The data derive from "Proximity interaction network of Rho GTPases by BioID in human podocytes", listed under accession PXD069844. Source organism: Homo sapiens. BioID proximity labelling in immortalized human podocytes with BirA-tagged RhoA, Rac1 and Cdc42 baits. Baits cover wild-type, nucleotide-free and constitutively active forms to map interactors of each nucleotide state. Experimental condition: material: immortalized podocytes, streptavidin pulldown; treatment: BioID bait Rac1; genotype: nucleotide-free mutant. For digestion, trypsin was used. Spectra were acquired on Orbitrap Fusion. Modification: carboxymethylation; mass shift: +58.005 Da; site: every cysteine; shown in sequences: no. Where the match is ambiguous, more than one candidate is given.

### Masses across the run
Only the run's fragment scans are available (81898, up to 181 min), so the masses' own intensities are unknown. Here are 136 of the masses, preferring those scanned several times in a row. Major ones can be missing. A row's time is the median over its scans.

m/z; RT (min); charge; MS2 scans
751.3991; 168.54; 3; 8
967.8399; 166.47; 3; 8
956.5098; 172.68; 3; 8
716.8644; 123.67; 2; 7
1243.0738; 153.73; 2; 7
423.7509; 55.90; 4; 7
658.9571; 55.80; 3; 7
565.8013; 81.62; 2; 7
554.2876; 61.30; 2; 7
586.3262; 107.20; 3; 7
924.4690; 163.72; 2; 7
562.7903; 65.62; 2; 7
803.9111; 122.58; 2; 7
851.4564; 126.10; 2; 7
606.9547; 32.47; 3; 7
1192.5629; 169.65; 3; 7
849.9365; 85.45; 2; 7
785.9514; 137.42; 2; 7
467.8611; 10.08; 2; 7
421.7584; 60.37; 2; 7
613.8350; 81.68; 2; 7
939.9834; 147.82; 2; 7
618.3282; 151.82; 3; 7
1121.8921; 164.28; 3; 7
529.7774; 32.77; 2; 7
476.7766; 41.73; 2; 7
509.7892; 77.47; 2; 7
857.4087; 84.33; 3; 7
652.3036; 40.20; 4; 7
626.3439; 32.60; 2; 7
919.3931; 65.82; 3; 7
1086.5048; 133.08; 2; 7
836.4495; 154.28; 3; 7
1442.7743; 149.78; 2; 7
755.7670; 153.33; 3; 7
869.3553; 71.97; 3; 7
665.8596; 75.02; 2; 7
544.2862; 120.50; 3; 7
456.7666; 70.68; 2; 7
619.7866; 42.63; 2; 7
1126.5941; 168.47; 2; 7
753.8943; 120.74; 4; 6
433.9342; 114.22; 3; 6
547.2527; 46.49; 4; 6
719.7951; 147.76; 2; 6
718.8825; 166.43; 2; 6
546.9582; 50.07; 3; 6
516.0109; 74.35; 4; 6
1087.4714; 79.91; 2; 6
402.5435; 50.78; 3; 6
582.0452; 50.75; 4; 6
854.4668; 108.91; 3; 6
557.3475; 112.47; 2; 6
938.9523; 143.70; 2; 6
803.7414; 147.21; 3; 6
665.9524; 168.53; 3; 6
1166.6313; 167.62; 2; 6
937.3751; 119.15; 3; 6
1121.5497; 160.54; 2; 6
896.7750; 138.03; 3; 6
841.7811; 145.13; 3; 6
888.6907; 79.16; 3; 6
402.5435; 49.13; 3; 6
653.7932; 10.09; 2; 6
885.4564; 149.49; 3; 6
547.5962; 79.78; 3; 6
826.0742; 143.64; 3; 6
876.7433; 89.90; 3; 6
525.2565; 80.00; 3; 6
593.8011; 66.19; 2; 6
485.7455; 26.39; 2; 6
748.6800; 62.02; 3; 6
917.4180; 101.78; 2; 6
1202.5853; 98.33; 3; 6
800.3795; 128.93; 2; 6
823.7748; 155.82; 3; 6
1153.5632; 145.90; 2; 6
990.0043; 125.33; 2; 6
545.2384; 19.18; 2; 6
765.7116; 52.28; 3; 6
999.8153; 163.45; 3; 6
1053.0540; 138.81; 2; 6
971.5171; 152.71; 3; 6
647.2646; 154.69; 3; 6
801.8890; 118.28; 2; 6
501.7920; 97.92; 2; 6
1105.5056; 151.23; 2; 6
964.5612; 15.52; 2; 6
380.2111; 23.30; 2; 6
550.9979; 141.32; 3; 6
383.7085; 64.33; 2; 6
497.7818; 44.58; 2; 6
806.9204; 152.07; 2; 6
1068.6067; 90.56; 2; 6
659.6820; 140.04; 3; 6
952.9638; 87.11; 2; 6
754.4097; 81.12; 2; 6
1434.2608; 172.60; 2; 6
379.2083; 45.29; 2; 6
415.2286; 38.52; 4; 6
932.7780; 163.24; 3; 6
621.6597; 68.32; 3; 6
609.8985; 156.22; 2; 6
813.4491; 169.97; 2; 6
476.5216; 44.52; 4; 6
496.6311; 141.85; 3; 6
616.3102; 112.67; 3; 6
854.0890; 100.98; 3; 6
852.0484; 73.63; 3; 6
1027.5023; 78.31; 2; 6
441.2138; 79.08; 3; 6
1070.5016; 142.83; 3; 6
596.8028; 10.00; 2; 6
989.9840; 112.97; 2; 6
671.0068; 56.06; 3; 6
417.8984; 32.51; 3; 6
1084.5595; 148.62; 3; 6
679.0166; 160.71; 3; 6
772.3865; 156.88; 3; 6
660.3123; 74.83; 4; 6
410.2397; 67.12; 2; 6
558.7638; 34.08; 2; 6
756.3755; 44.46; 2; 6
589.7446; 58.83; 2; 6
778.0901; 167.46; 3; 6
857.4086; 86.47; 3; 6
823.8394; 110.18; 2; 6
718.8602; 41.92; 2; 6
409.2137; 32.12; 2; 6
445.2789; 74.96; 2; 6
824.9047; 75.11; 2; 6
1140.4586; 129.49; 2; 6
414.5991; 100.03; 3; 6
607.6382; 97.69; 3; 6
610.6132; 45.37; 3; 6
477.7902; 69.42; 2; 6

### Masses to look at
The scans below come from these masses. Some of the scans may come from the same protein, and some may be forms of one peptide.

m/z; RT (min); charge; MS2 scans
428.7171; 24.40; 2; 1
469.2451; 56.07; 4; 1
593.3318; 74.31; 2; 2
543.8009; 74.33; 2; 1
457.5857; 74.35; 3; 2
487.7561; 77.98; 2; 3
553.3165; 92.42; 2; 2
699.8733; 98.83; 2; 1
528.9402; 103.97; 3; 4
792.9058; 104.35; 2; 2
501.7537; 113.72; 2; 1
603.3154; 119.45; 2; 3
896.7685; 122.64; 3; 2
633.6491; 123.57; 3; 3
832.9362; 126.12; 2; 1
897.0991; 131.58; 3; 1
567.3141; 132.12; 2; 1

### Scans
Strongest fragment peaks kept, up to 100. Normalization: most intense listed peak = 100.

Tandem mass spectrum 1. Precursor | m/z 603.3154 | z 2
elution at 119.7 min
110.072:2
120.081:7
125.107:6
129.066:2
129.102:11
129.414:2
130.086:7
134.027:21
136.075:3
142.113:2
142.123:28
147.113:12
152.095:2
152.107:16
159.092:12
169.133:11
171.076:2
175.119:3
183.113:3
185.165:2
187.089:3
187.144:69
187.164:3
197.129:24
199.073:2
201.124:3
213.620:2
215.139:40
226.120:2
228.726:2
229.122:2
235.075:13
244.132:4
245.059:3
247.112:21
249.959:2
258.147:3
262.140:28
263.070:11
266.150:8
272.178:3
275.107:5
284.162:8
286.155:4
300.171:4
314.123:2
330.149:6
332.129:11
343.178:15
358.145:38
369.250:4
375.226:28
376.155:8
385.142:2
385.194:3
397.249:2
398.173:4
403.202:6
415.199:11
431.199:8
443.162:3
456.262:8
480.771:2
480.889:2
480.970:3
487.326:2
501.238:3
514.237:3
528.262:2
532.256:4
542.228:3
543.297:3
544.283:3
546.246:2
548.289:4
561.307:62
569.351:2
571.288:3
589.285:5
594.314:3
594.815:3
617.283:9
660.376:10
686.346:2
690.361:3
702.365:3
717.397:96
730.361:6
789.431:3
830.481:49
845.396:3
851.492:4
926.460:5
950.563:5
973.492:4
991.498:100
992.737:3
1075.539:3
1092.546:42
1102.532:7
Best match: LTCLGVWLDK
Reliability: 99%
Protein: p21-activated protein kinase-interacting protein 1 (PAK1IP1, Q9NWT1)
Peak identities: {"y1": 147.113, "y2": 262.140, "y3": 375.226, "y4": 561.307, "y5": 660.376, "y6": 717.397, "y7": 830.481, "y8": 991.498, "y9": 1092.546, "b2": 215.139, "b3": 376.155, "y1-18": 129.102, "y1-17": 130.086, "y2-18": 244.132, "y4-18": 543.297, "y4-17": 544.283, "y8-18": 973.492, "b2-18": 197.129, "b3-18": 358.145, "a2": 187.144, "precursor-18^2": 594.314, "LD-28 internal": 201.124, "LD internal": 229.122, "TC-28 internal": 235.075, "TC-18 internal": 245.059, "CL-28 internal": 247.112, "TC internal": 263.070, "WL-28 internal": 272.178, "CL internal": 275.107, "VW internal": 286.155, "WL internal": 300.171, "CLG internal": 332.129, "GVW internal": 343.178, "WLD internal": 415.199, "CLGV internal": 431.199, "LGVW internal": 456.262, "Imm-W": 159.092, "precursor-18^2 M+1": 594.815}

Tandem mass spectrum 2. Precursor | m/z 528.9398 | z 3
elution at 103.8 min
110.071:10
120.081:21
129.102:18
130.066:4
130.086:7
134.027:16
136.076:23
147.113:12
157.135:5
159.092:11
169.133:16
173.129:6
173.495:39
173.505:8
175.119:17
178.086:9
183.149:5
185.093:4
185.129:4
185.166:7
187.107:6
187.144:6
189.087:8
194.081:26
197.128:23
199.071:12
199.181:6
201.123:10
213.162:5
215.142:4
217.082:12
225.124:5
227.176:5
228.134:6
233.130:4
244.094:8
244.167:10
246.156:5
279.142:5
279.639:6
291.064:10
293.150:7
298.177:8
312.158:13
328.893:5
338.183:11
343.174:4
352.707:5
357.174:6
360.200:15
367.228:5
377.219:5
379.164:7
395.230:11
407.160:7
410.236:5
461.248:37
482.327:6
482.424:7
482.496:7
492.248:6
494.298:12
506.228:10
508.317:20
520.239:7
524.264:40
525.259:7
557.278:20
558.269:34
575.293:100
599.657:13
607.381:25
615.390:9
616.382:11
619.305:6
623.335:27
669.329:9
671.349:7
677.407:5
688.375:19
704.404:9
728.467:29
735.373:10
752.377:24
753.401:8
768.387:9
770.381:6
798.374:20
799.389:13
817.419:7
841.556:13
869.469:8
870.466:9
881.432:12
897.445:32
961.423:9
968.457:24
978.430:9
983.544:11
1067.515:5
Best match: VPPSLLCEINTNAR
Reliability: 99%
Protein: p21-activated protein kinase-interacting protein 1 (PAK1IP1, Q9NWT1)
Peak identities: {"y1": 175.119, "y2": 246.156, "y3": 360.200, "y4": 461.248, "y5": 575.293, "y6": 688.375, "y7": 817.419, "y8": 978.430, "b2": 197.128, "b5": 494.298, "b6": 607.381, "b8": 897.445, "y3-17": 343.174, "y5-18": 557.278, "y5-17": 558.269, "y5-18^2": 279.142, "y5-17^2": 279.639, "y6-17": 671.349, "a2": 169.133, "PSL internal": 298.177, "EIN internal": 357.174, "PPSL internal": 395.230, "PPSLL internal": 508.317, "PPSLLC internal": 669.329}

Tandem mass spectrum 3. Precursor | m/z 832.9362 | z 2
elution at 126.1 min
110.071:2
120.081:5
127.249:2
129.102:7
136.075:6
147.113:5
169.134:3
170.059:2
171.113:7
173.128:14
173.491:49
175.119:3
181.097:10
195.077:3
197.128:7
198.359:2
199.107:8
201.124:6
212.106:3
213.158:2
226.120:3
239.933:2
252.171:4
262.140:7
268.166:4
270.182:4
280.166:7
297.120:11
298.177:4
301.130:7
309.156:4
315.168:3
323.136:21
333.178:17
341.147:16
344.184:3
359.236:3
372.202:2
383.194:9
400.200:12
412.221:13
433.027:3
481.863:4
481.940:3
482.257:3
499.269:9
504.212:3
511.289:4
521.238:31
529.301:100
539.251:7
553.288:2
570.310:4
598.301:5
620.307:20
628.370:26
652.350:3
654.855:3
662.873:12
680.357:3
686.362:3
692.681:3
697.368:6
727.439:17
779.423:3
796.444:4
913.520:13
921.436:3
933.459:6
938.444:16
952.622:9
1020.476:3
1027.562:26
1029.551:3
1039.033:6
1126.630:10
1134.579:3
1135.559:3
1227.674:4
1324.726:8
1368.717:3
Best match: [-17.0265]-QTQPTVNWVVPVADK
Reliability: 99%
Protein: Epidermal growth factor receptor substrate 15-like 1 (EPS15L1, Q9UBC2)
Peak identities: {"y1": 147.113, "y2": 262.140, "y3": 333.178, "y5": 529.301, "y6": 628.370, "y7": 727.439, "y8": 913.520, "y9": 1027.562, "y10": 1126.630, "y11": 1227.674, "y12": 1324.726, "y12^2": 662.873, "b3": 341.147, "b5": 539.251, "b8": 938.444, "y1-18": 129.102, "y3-18": 315.168, "y5-18": 511.289, "b2-18": 195.077, "b3-18": 323.136, "b5-18": 521.238, "b6-18": 620.307, "b9-17": 1020.476, "VP-28 internal": 169.134, "VA internal": 171.113, "TV-28 internal": 173.128, "PT-18 internal": 181.097, "VP internal": 197.128, "PT internal": 199.107, "TV internal": 201.124, "QP internal": 226.120, "PVA internal": 268.166, "PTV-18 internal": 280.166, "PTV internal": 298.177, "NW internal": 301.130, "PVAD internal": 383.194, "VNW internal": 400.200, "PTVN internal": 412.221, "VNWV internal": 499.269, "PTVNW internal": 598.301, "PTVNWV internal": 697.368}

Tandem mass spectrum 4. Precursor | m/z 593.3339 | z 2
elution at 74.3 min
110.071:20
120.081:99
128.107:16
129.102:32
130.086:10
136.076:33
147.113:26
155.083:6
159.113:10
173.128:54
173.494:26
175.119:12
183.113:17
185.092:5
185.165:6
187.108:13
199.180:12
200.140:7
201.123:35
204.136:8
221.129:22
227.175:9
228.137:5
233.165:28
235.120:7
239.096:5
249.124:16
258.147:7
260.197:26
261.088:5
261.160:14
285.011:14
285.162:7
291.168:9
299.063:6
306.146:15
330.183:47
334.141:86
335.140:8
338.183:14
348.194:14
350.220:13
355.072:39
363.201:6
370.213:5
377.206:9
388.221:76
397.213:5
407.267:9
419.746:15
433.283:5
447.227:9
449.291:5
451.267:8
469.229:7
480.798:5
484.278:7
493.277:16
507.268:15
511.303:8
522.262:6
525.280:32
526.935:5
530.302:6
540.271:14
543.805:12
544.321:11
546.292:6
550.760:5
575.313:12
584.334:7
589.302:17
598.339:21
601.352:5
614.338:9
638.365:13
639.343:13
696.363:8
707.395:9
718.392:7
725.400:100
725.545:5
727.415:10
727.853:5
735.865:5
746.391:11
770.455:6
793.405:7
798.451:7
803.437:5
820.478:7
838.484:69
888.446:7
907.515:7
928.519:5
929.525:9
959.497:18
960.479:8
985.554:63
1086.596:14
Best match: VTFLSIHPSGK
Reliability: 99%
Protein: p21-activated protein kinase-interacting protein 1 (PAK1IP1, Q9NWT1)
Peak identities: {"y1": 147.113, "y2": 204.136, "y3": 291.168, "y4": 388.221, "y5": 525.280, "y6": 638.365, "y7": 725.400, "y7^2": 363.201, "y8": 838.484, "y8^2": 419.746, "y9": 985.554, "y9^2": 493.277, "y10": 1086.596, "y10^2": 543.805, "b2": 201.123, "b3": 348.194, "b7": 798.451, "y1-18": 129.102, "y1-17": 130.086, "y2-17": 187.108, "y4-18": 370.213, "y5-18": 507.268, "y7-18": 707.395, "y8-18": 820.478, "y9-18^2": 484.278, "b2-18": 183.113, "b3-18": 330.183, "b5-18": 530.302, "a2": 173.128, "a7": 770.455, "precursor-18^2": 584.334, "PS internal": 185.092, "TF-28 internal": 221.129, "FL-28 internal": 233.165, "HP internal": 235.120, "TF internal": 249.124, "FL internal": 261.160, "SIH internal": 338.183, "LSIH internal": 451.267, "Imm-H": 110.071, "Imm-F": 120.081}

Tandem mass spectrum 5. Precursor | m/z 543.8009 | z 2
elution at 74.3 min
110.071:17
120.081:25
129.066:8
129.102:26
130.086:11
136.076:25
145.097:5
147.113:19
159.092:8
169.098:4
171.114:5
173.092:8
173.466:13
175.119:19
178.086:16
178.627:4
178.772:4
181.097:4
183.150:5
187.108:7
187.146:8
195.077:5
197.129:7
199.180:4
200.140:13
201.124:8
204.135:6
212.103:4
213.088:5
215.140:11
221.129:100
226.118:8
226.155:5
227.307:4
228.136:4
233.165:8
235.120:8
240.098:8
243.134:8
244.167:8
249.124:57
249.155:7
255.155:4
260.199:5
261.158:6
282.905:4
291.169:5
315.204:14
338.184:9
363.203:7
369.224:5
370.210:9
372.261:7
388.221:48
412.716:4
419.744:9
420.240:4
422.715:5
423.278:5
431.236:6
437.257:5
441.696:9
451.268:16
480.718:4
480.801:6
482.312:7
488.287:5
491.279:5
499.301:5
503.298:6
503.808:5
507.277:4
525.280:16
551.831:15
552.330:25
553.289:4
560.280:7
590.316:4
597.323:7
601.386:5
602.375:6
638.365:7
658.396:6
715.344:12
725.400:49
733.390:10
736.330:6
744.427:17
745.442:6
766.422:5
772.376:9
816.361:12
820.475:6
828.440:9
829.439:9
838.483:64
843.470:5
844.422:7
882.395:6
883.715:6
Relative to scan 4, this peptide measures about 99.07 Da lighter. The peaks in common include that scan's y3, y4, y5, y6, y7, y7^2, y8 and y8^2. Moved by the same mass: that scan's b3 to 249.124 (b2 here).
Best match: TFLSIHPSGK
Reliability: 99%
Protein: p21-activated protein kinase-interacting protein 1 (PAK1IP1, Q9NWT1)
Peak identities: {"y1": 147.113, "y2": 204.135, "y3": 291.169, "y4": 388.221, "y5": 525.280, "y6": 638.365, "y7": 725.400, "y7^2": 363.203, "y8": 838.483, "y8^2": 419.744, "b2": 249.124, "y1-18": 129.102, "y1-17": 130.086, "y2-17": 187.108, "y4-18": 370.210, "y8-18": 820.475, "a2": 221.129, "LS internal": 201.124, "HP internal": 235.120, "SIH internal": 338.184, "LSIH internal": 451.268, "Imm-H": 110.071, "Imm-F": 120.081}

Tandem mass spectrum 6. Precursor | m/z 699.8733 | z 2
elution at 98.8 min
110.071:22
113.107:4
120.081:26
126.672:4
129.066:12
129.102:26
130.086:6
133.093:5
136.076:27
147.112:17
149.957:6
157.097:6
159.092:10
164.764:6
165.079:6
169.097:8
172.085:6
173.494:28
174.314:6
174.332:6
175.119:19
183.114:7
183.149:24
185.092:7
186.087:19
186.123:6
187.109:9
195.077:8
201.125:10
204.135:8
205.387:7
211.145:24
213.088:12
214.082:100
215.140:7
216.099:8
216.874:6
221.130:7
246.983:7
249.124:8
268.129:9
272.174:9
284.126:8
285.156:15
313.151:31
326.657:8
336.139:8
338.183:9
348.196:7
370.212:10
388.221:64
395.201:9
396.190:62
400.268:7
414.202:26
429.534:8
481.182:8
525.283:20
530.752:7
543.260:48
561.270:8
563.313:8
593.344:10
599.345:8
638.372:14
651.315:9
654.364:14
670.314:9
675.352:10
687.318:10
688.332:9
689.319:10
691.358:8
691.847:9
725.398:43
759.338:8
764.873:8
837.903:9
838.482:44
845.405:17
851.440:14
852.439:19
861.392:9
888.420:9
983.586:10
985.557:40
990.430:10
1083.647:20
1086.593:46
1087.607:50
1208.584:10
Relative to scan 4, this peptide measures about 213.08 Da heavier. Recurring here: that scan's y2, y4, y5, y6, y7, y8, y9 and y10. Shifted by that mass: scan 4's b2 to 414.202 (b4 here), b3 to 561.270 (b5 here).
Best match: [+27.9949]-GQVTFLSIHPSGK
Reliability: 90%
Protein: p21-activated protein kinase-interacting protein 1 (PAK1IP1, Q9NWT1)
Peak identities: {"y1": 147.112, "y2": 204.135, "y4": 388.221, "y5": 525.283, "y6": 638.372, "y7": 725.398, "y8": 838.482, "y9": 985.557, "y10": 1086.593, "y11^2": 593.344, "b2": 214.082, "b3": 313.151, "b4": 414.202, "b5": 561.270, "y1-18": 129.102, "y1-17": 130.086, "y2-18": 186.123, "y2-17": 187.109, "y4-18": 370.212, "b4-18": 396.190, "b5-18": 543.260, "a2": 186.087, "a3": 285.156, "precursor-17^2": 691.358, "PS-28 internal": 157.097, "VT-18 internal": 183.114, "PS internal": 185.092, "VT internal": 201.125, "TF-28 internal": 221.130, "TF internal": 249.124, "SIH internal": 338.183, "VTF internal": 348.196, "Imm-H": 110.071, "Imm-F": 120.081}

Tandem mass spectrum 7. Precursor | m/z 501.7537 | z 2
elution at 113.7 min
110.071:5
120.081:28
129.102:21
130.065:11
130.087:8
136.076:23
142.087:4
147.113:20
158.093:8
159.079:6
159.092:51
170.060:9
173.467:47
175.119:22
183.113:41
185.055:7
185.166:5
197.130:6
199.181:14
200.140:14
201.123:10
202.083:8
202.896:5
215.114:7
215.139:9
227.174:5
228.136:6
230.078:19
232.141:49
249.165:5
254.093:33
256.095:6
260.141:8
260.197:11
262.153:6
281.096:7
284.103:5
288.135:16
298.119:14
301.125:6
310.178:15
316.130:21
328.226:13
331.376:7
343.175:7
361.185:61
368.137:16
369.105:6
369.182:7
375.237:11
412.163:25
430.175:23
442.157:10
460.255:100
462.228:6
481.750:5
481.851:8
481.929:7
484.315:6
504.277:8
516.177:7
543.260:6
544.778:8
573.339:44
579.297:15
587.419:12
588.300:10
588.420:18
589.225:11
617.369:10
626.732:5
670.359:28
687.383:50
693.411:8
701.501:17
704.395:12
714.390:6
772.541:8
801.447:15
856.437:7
Best match: [+27.9949]-TWNLVEGR
Reliability: 85%
Protein: p21-activated protein kinase-interacting protein 1 (PAK1IP1, Q9NWT1)
Peak identities: {"y1": 175.119, "y2": 232.141, "y3": 361.185, "y4": 460.255, "y5": 573.339, "y6": 687.383, "b2": 316.130, "b3": 430.175, "b4": 543.260, "y1-17": 158.093, "y2-17": 215.114, "y3-18": 343.175, "y6-17": 670.359, "y7-17": 856.437, "b2-18": 298.119, "b3-18": 412.163, "a2": 288.135, "NL-28 internal": 200.140, "NL internal": 228.136, "Imm-W": 159.092}

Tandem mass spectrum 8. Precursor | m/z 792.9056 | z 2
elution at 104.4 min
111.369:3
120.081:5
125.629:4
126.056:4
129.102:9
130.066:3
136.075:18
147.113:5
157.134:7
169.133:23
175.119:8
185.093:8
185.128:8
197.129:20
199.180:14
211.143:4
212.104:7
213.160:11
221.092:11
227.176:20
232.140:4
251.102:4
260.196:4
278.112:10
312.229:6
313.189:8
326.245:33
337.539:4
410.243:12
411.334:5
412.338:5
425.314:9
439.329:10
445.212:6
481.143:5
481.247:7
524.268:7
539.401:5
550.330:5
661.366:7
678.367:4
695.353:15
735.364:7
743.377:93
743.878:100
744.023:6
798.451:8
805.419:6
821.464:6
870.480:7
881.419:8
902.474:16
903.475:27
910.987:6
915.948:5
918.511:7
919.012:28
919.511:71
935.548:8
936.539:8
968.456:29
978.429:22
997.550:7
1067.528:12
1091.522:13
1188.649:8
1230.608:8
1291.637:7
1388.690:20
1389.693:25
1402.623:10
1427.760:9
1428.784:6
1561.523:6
The same neutral mass as scan 2, in a different charge state. The peaks in common include that scan's b2, y1 and y8.
Best match: VPPSLLCEINTNAR
Reliability: 90%
Protein: p21-activated protein kinase-interacting protein 1 (PAK1IP1, Q9NWT1)
Peak identities: {"y1": 175.119, "y8": 978.429, "y9": 1091.522, "y11": 1291.637, "y12": 1388.690, "y13^2": 743.377, "b2": 197.129, "a2": 169.133, "y13^2 M+1": 743.878, "y12 M+1": 1389.693}
Probable second peptide in the scan: IAGDYVSEEVWYR, charge 2, m/z 793.88; its peaks: b2 185.128, y3 524.268, y6 881.419, y7 968.456, y8 1067.528

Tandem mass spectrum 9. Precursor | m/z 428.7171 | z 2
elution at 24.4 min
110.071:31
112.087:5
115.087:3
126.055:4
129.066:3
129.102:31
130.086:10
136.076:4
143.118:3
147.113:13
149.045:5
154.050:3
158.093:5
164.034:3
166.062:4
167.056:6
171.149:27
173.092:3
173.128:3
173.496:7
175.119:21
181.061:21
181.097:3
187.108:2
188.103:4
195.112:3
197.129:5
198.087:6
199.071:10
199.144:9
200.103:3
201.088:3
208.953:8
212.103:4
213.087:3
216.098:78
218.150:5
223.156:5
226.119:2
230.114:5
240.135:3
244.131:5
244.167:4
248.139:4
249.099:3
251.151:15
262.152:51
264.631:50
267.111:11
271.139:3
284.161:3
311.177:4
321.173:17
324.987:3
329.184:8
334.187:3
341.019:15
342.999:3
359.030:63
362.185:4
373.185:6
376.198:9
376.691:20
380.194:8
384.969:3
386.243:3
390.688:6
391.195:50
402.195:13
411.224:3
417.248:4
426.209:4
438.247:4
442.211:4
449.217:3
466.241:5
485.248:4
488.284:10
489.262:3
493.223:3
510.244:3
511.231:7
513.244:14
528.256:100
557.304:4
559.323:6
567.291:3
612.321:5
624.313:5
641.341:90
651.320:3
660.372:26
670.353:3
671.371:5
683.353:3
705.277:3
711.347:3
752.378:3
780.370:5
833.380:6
Best match: SQLHESR
Reliability: 98%
Protein: Epidermal growth factor receptor substrate 15-like 1 (EPS15L1, Q9UBC2)
Peak identities: {"y1": 175.119, "y2": 262.152, "y3": 391.195, "y4": 528.256, "y4^2": 264.631, "y5": 641.341, "y5^2": 321.173, "b2": 216.098, "b3": 329.184, "b4": 466.241, "y1-17": 158.093, "y3-18": 373.185, "y4-18": 510.244, "y4-17": 511.231, "y5-17": 624.313, "y6-17": 752.378, "y6-18^2": 376.198, "y6-17^2": 376.691, "b2-18": 198.087, "b2-17": 199.071, "b3-18": 311.177, "b4-17": 449.217, "a2": 188.103, "a4": 438.247, "LH-28 internal": 223.156, "HE-18 internal": 249.099, "LH internal": 251.151, "HE internal": 267.111, "LHE-18 internal": 362.185, "LHE internal": 380.194, "Imm-H": 110.071, "Imm-R-17": 112.087}

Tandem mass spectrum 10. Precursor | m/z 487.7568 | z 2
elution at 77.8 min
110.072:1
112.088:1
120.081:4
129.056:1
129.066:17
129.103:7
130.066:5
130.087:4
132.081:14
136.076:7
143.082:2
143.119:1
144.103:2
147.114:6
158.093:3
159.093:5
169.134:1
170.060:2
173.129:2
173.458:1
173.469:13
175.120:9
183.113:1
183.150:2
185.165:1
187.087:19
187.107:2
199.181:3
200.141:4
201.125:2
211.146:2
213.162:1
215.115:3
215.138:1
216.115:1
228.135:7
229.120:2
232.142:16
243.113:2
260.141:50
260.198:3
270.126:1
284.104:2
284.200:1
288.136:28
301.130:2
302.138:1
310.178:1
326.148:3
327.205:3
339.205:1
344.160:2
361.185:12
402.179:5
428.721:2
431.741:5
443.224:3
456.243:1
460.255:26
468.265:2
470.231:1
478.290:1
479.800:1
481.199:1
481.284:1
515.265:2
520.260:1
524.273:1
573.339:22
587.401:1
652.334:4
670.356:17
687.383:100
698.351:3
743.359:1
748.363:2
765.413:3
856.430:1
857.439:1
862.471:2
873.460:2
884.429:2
Compared with scan 7, the neutral mass is about 27.99 Da lighter. Recurring here: scan 7's y1, y2, y3, y4, y5 and y6. Shifted by that mass: scan 7's b2 to 288.136, b3 to 402.179, b4 to 515.265.
Best match: TWNLVEGR
Reliability: 99%
Protein: p21-activated protein kinase-interacting protein 1 (PAK1IP1, Q9NWT1)
Peak identities: {"y1": 175.120, "y2": 232.142, "y3": 361.185, "y4": 460.255, "y5": 573.339, "y6": 687.383, "y7": 873.460, "b2": 288.136, "b3": 402.179, "b4": 515.265, "y1-17": 158.093, "y2-17": 215.115, "y3-17": 344.160, "y4-17": 443.224, "y6-17": 670.356, "y7-17": 856.430, "y7-17^2": 428.721, "b2-18": 270.126, "a2": 260.141, "LV-28 internal": 185.165, "NL-28 internal": 200.141, "VE-28 internal": 201.125, "LV internal": 213.162, "NL internal": 228.135, "VE internal": 229.120, "WN internal": 301.130, "NLV internal": 327.205, "Imm-R-17": 112.088, "Imm-W": 159.093}

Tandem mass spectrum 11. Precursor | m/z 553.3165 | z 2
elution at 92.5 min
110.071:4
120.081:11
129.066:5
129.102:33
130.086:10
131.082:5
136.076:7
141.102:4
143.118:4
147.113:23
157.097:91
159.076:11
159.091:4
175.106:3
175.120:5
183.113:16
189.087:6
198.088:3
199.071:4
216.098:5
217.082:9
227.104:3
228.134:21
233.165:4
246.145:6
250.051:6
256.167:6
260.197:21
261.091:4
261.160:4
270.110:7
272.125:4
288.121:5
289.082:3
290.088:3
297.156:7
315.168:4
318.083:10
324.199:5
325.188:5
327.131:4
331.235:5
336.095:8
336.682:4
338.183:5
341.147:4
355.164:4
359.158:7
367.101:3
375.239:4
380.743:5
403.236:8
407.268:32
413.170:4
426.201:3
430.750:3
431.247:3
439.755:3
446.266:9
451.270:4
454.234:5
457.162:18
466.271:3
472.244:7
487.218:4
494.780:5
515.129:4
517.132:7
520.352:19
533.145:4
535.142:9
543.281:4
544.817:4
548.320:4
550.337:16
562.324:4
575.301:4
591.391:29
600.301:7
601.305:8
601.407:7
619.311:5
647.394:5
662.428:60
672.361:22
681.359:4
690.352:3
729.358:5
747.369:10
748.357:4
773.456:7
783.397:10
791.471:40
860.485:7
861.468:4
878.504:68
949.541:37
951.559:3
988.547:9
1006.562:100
Best match: VGASEAALFLK
Reliability: 99%
Protein: Epidermal growth factor receptor substrate 15-like 1 (EPS15L1, Q9UBC2)
Peak identities: {"y1": 147.113, "y2": 260.197, "y3": 407.268, "y4": 520.352, "y5": 591.391, "y6": 662.428, "y7": 791.471, "y8": 878.504, "y8^2": 439.755, "y9": 949.541, "y10": 1006.562, "b2": 157.097, "b3": 228.134, "b4": 315.168, "y1-17": 130.086, "y7-18": 773.456, "y8-18": 860.485, "y8-17": 861.468, "y8-18^2": 430.750, "y9-18^2": 466.271, "y10-18": 988.547, "y10-18^2": 494.780, "b4-18": 297.156, "b5-18": 426.201, "b8-18": 681.359, "a2": 129.102, "GA internal": 129.066, "AS-28 internal": 131.082, "AS internal": 159.076, "SE-28 internal": 189.087, "GAS-18 internal": 198.088, "SE-18 internal": 199.071, "GAS internal": 216.098, "SE internal": 217.082, "LF-28 internal": 233.165, "AAL internal": 256.167, "LF internal": 261.160, "ASE-18 internal": 270.110, "EAA internal": 272.125, "ASE internal": 288.121, "ASEA internal": 359.158, "AALF internal": 403.236, "Imm-F": 120.081}

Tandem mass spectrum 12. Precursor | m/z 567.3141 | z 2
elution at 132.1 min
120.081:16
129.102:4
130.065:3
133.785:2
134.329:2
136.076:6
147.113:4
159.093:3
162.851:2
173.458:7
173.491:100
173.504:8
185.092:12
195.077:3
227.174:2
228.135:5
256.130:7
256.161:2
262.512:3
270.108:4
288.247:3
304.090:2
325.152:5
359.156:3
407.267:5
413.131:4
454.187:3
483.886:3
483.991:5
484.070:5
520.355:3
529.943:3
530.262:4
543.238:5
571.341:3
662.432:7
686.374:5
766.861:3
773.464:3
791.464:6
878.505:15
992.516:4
Relative to scan 11, this peptide measures about 28.00 Da heavier. Shared peaks include that scan's y1, y3, y4, y6, y7 and y8. Moved by the same mass: scan 11's b2 to 185.092, b3 to 256.130.
Best match: [+27.9949]-VGASEAALFLK
Reliability: 90%
Protein: Epidermal growth factor receptor substrate 15-like 1 (EPS15L1, Q9UBC2)
Peak identities: {"y1": 147.113, "y3": 407.267, "y4": 520.355, "y6": 662.432, "y7": 791.464, "y8": 878.505, "b2": 185.092, "b3": 256.130, "b6": 543.238, "y1-18": 129.102, "y7-18": 773.464, "b4-18": 325.152, "b5-18": 454.187, "a3": 228.135, "ASEA internal": 359.156, "Imm-F": 120.081}

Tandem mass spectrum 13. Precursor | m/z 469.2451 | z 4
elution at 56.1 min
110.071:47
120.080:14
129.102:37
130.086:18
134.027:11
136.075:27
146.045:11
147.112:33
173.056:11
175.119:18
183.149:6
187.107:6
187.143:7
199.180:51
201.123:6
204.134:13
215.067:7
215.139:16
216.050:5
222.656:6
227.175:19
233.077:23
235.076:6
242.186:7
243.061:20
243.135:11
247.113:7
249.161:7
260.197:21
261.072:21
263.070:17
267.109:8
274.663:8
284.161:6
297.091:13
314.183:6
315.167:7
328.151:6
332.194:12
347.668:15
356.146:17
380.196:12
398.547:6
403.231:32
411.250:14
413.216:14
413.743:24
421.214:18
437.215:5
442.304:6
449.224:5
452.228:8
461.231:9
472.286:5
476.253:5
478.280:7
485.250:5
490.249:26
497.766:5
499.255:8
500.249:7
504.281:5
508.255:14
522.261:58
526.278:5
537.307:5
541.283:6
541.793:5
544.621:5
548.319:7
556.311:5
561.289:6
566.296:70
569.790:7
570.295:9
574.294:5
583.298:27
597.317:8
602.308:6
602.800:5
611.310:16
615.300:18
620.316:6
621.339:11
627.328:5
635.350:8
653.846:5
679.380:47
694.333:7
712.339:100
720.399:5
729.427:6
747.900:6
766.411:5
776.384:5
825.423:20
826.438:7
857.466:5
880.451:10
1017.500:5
Best match: IEHGALVHHSGTITCLK
Reliability: 99%
Protein: p21-activated protein kinase-interacting protein 1 (PAK1IP1, Q9NWT1)
Peak identities: {"y1": 147.112, "y2": 260.197, "y3": 421.214, "y4": 522.261, "y5": 635.350, "y8": 880.451, "y9": 1017.500, "y11^2": 627.328, "y14^2": 747.900, "y15^3": 544.621, "b2": 243.135, "b3": 380.196, "b4": 437.215, "b5": 508.255, "b6": 621.339, "b7": 720.399, "b8": 857.466, "b9^2": 497.766, "b10^2": 541.283, "b11^2": 569.790, "b12^2": 620.316, "b14^3": 485.250, "y1-18": 129.102, "y1-17": 130.086, "y2-18": 242.186, "y7-17": 776.384, "y9-18^2": 500.249, "b5-18": 490.249, "b12-18^2": 611.310, "a2": 215.139, "Imm-H": 110.071, "b11^2 M+1": 570.295}

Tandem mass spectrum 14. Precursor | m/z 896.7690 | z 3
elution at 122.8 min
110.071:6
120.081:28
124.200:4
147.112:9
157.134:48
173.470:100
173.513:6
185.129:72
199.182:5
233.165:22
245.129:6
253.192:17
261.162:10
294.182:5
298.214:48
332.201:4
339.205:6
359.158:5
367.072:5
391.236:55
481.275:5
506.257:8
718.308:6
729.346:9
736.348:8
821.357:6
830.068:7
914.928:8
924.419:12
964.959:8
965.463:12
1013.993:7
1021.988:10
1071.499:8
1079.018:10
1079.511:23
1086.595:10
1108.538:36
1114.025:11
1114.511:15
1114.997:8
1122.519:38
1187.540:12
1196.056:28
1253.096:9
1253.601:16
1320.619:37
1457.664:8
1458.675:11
Best match: ALLFSNNTQELHPDPFQTEDPFK
Reliability: 99%
Protein: Epidermal growth factor receptor substrate 15-like 1 (EPS15L1, Q9UBC2)
Peak identities: {"y1": 147.112, "y2": 294.182, "y3": 391.236, "y4": 506.257, "y6": 736.348, "y9": 1108.538, "y11": 1320.619, "y12": 1457.664, "y12^2": 729.346, "y16^2": 964.959, "y17^2": 1021.988, "y18^2": 1079.018, "y19^2": 1122.519, "y20^2": 1196.056, "b2": 185.129, "b3": 298.214, "y20-17^2": 1187.540, "a2": 157.134, "LF-28 internal": 233.165, "PF internal": 245.129, "LF internal": 261.162, "TQE internal": 359.158, "PFQTED internal": 718.308, "Imm-H": 110.071, "Imm-F": 120.081, "y16^2 M+1": 965.463, "y18^2 M+1": 1079.511, "y12 M+1": 1458.675}

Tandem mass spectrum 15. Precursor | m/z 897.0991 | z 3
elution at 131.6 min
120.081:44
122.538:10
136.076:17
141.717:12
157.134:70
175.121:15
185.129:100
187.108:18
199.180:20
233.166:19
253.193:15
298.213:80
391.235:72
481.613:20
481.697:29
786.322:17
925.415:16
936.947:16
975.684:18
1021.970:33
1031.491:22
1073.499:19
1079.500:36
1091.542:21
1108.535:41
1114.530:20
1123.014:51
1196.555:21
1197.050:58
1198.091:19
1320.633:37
Compared with scan 14, the neutral mass is about 0.99 Da heavier. Recurring here: scan 14's b2, b3, y3, y9, y11 and y17^2. Shifted by that mass, divided by the ion's charge: scan 14's y18^2 to 1079.500, y19^2 to 1123.014, y20^2 to 1196.555.
Best match: ALLFSN[+0.9840]NTQELHPDPFQTEDPFK
Reliability: 70%
Alternative assignments: ALLFSNN[+0.9840]TQELHPDPFQTEDPFK [15%]
Protein: Epidermal growth factor receptor substrate 15-like 1 (EPS15L1, Q9UBC2)
Peak identities, assuming the first: {"y3": 391.235, "y9": 1108.535, "y11": 1320.633, "y17^2": 1021.970, "y18^2": 1079.500, "y19^2": 1123.014, "y20^2": 1196.555, "b2": 185.129, "b3": 298.213, "a2": 157.134, "Imm-F": 120.081, "y20^2 M+1": 1197.050}

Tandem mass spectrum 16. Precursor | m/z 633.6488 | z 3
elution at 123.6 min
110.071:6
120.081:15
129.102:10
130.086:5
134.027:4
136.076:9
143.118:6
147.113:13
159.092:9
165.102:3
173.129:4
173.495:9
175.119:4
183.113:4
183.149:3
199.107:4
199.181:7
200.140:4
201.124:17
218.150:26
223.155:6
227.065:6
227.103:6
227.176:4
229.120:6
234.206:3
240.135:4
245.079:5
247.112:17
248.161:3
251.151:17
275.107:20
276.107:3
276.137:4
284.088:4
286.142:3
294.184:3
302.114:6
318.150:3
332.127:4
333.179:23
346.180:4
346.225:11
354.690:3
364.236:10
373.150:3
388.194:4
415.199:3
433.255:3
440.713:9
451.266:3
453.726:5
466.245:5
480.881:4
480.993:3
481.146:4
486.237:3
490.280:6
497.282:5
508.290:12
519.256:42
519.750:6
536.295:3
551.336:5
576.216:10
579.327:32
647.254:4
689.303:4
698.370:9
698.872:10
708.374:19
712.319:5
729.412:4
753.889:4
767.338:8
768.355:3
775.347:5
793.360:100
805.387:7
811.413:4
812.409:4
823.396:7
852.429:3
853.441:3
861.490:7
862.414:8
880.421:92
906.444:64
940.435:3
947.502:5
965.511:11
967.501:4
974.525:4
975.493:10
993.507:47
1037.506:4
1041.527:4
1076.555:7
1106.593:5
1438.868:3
Best match: HLISGAEDGLICIWDAK
Reliability: 99%
Protein: p21-activated protein kinase-interacting protein 1 (PAK1IP1, Q9NWT1)
Peak identities: {"y1": 147.113, "y2": 218.150, "y3": 333.179, "y4": 519.256, "y6": 793.360, "y7": 906.444, "y7^2": 453.726, "y9": 1076.555, "y14^2": 768.355, "b2": 251.151, "b3": 364.236, "b4": 451.266, "b5": 508.290, "b6": 579.327, "b7": 708.374, "b7^2": 354.690, "b8": 823.396, "b9": 880.421, "b9^2": 440.713, "b10": 993.507, "b11": 1106.593, "y1-18": 129.102, "y1-17": 130.086, "y2-18": 200.140, "y2-17": 201.124, "y6-18": 775.347, "b3-18": 346.225, "b4-18": 433.255, "b5-18": 490.280, "b8-18": 805.387, "b9-18": 862.414, "b10-18": 975.493, "a2": 223.155, "a6": 551.336, "a9": 852.429, "a10": 965.511, "LI-28 internal": 199.181, "ED-18 internal": 227.065, "LI internal": 227.176, "ED internal": 245.079, "IC-28 internal": 247.112, "IC internal": 275.107, "DGL internal": 286.142, "WD internal": 302.114, "WDA internal": 373.150, "LIC internal": 388.194, "IWD internal": 415.199, "IWDA internal": 486.237, "CIWD internal": 576.216, "Imm-H": 110.071, "Imm-W": 159.092}

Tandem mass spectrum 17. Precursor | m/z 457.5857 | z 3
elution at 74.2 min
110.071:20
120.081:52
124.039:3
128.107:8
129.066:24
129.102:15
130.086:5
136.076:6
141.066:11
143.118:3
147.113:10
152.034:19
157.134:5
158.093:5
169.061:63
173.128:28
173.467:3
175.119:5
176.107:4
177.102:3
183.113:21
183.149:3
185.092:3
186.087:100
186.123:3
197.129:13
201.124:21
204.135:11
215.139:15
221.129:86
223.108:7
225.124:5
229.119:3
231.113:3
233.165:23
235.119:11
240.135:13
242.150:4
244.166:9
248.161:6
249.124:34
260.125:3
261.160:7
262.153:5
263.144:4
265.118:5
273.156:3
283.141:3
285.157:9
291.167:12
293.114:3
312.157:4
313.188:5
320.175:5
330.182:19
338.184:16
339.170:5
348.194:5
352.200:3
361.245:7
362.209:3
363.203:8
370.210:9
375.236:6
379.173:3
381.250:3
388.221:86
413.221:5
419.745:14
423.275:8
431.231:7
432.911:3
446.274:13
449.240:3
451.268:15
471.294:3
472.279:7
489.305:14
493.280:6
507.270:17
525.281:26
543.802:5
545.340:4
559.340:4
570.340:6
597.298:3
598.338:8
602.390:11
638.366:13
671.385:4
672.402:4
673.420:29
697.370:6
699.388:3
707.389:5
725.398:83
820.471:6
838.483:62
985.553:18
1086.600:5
Relative to scan 6, the neutral mass is about 28.00 Da lighter. Shared peaks include scan 6's y2, y4, y5, y6, y7, y8, y9 and y10. Shifted by that mass: scan 6's b2 to 186.087, b3 to 285.157.
Best match: GQVTFLSIHPSGK
Reliability: 99%
Protein: p21-activated protein kinase-interacting protein 1 (PAK1IP1, Q9NWT1)
Peak identities: {"y1": 147.113, "y2": 204.135, "y3": 291.167, "y4": 388.221, "y5": 525.281, "y5^2": 263.144, "y6": 638.366, "y7": 725.398, "y7^2": 363.203, "y8": 838.483, "y8^2": 419.745, "y9": 985.553, "y9^2": 493.280, "y10": 1086.600, "y10^2": 543.802, "b2": 186.087, "b3": 285.157, "y1-18": 129.102, "y1-17": 130.086, "y2-18": 186.123, "y3-18": 273.156, "y4-18": 370.210, "y5-18": 507.270, "y7-18": 707.389, "y8-18": 820.471, "b2-17": 169.061, "a2": 158.093, "VT-28 internal": 173.128, "VT-18 internal": 183.113, "PS internal": 185.092, "VT internal": 201.124, "TF-28 internal": 221.129, "TF-18 internal": 231.113, "FL-28 internal": 233.165, "HP internal": 235.119, "TF internal": 249.124, "FL internal": 261.160, "SIH-18 internal": 320.175, "VTF-18 internal": 330.182, "SIH internal": 338.184, "VTF internal": 348.194, "TFL internal": 362.209, "HPSG internal": 379.173, "TFLS internal": 449.240, "LSIH internal": 451.268, "Imm-H": 110.071, "Imm-F": 120.081}

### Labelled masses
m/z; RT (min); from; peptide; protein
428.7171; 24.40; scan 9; SQLHESR; EPS15L1
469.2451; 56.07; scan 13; IEHGALVHHSGTITCLK; PAK1IP1
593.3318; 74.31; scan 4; VTFLSIHPSGK; PAK1IP1
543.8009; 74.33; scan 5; TFLSIHPSGK; PAK1IP1
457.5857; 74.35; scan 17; GQVTFLSIHPSGK; PAK1IP1
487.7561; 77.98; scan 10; TWNLVEGR; PAK1IP1
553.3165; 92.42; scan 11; VGASEAALFLK; EPS15L1
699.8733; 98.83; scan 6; [+27.9949]-GQVTFLSIHPSGK; PAK1IP1
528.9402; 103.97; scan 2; VPPSLLCEINTNAR; PAK1IP1
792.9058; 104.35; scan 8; VPPSLLCEINTNAR; PAK1IP1
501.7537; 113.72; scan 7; [+27.9949]-TWNLVEGR; PAK1IP1
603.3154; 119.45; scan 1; LTCLGVWLDK; PAK1IP1
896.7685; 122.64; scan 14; ALLFSNNTQELHPDPFQTEDPFK; EPS15L1
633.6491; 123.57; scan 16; HLISGAEDGLICIWDAK; PAK1IP1
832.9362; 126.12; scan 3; [-17.0265]-QTQPTVNWVVPVADK; EPS15L1
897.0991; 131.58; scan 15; ALLFSN[+0.9840]NTQELHPDPFQTEDPFK (site uncertain); EPS15L1
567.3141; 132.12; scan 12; [+27.9949]-VGASEAALFLK; EPS15L1

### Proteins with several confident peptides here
- Scans 1, 2, 4, 5, 6, 7, 8, 10, 13, 16 and 17: 8 peptides of p21-activated protein kinase-interacting protein 1 (PAK1IP1, Q9NWT1). These scans cover residues 73-89, 95-111, 124-136, 149-156 and 282-305 of its 392 residues.
- Scans 3, 9, 11, 12, 14 and 15: 4 peptides of Epidermal growth factor receptor substrate 15-like 1 (EPS15L1, Q9UBC2). These scans cover residues 34-44, 262-276, 548-554 and 605-627 of its 864 residues.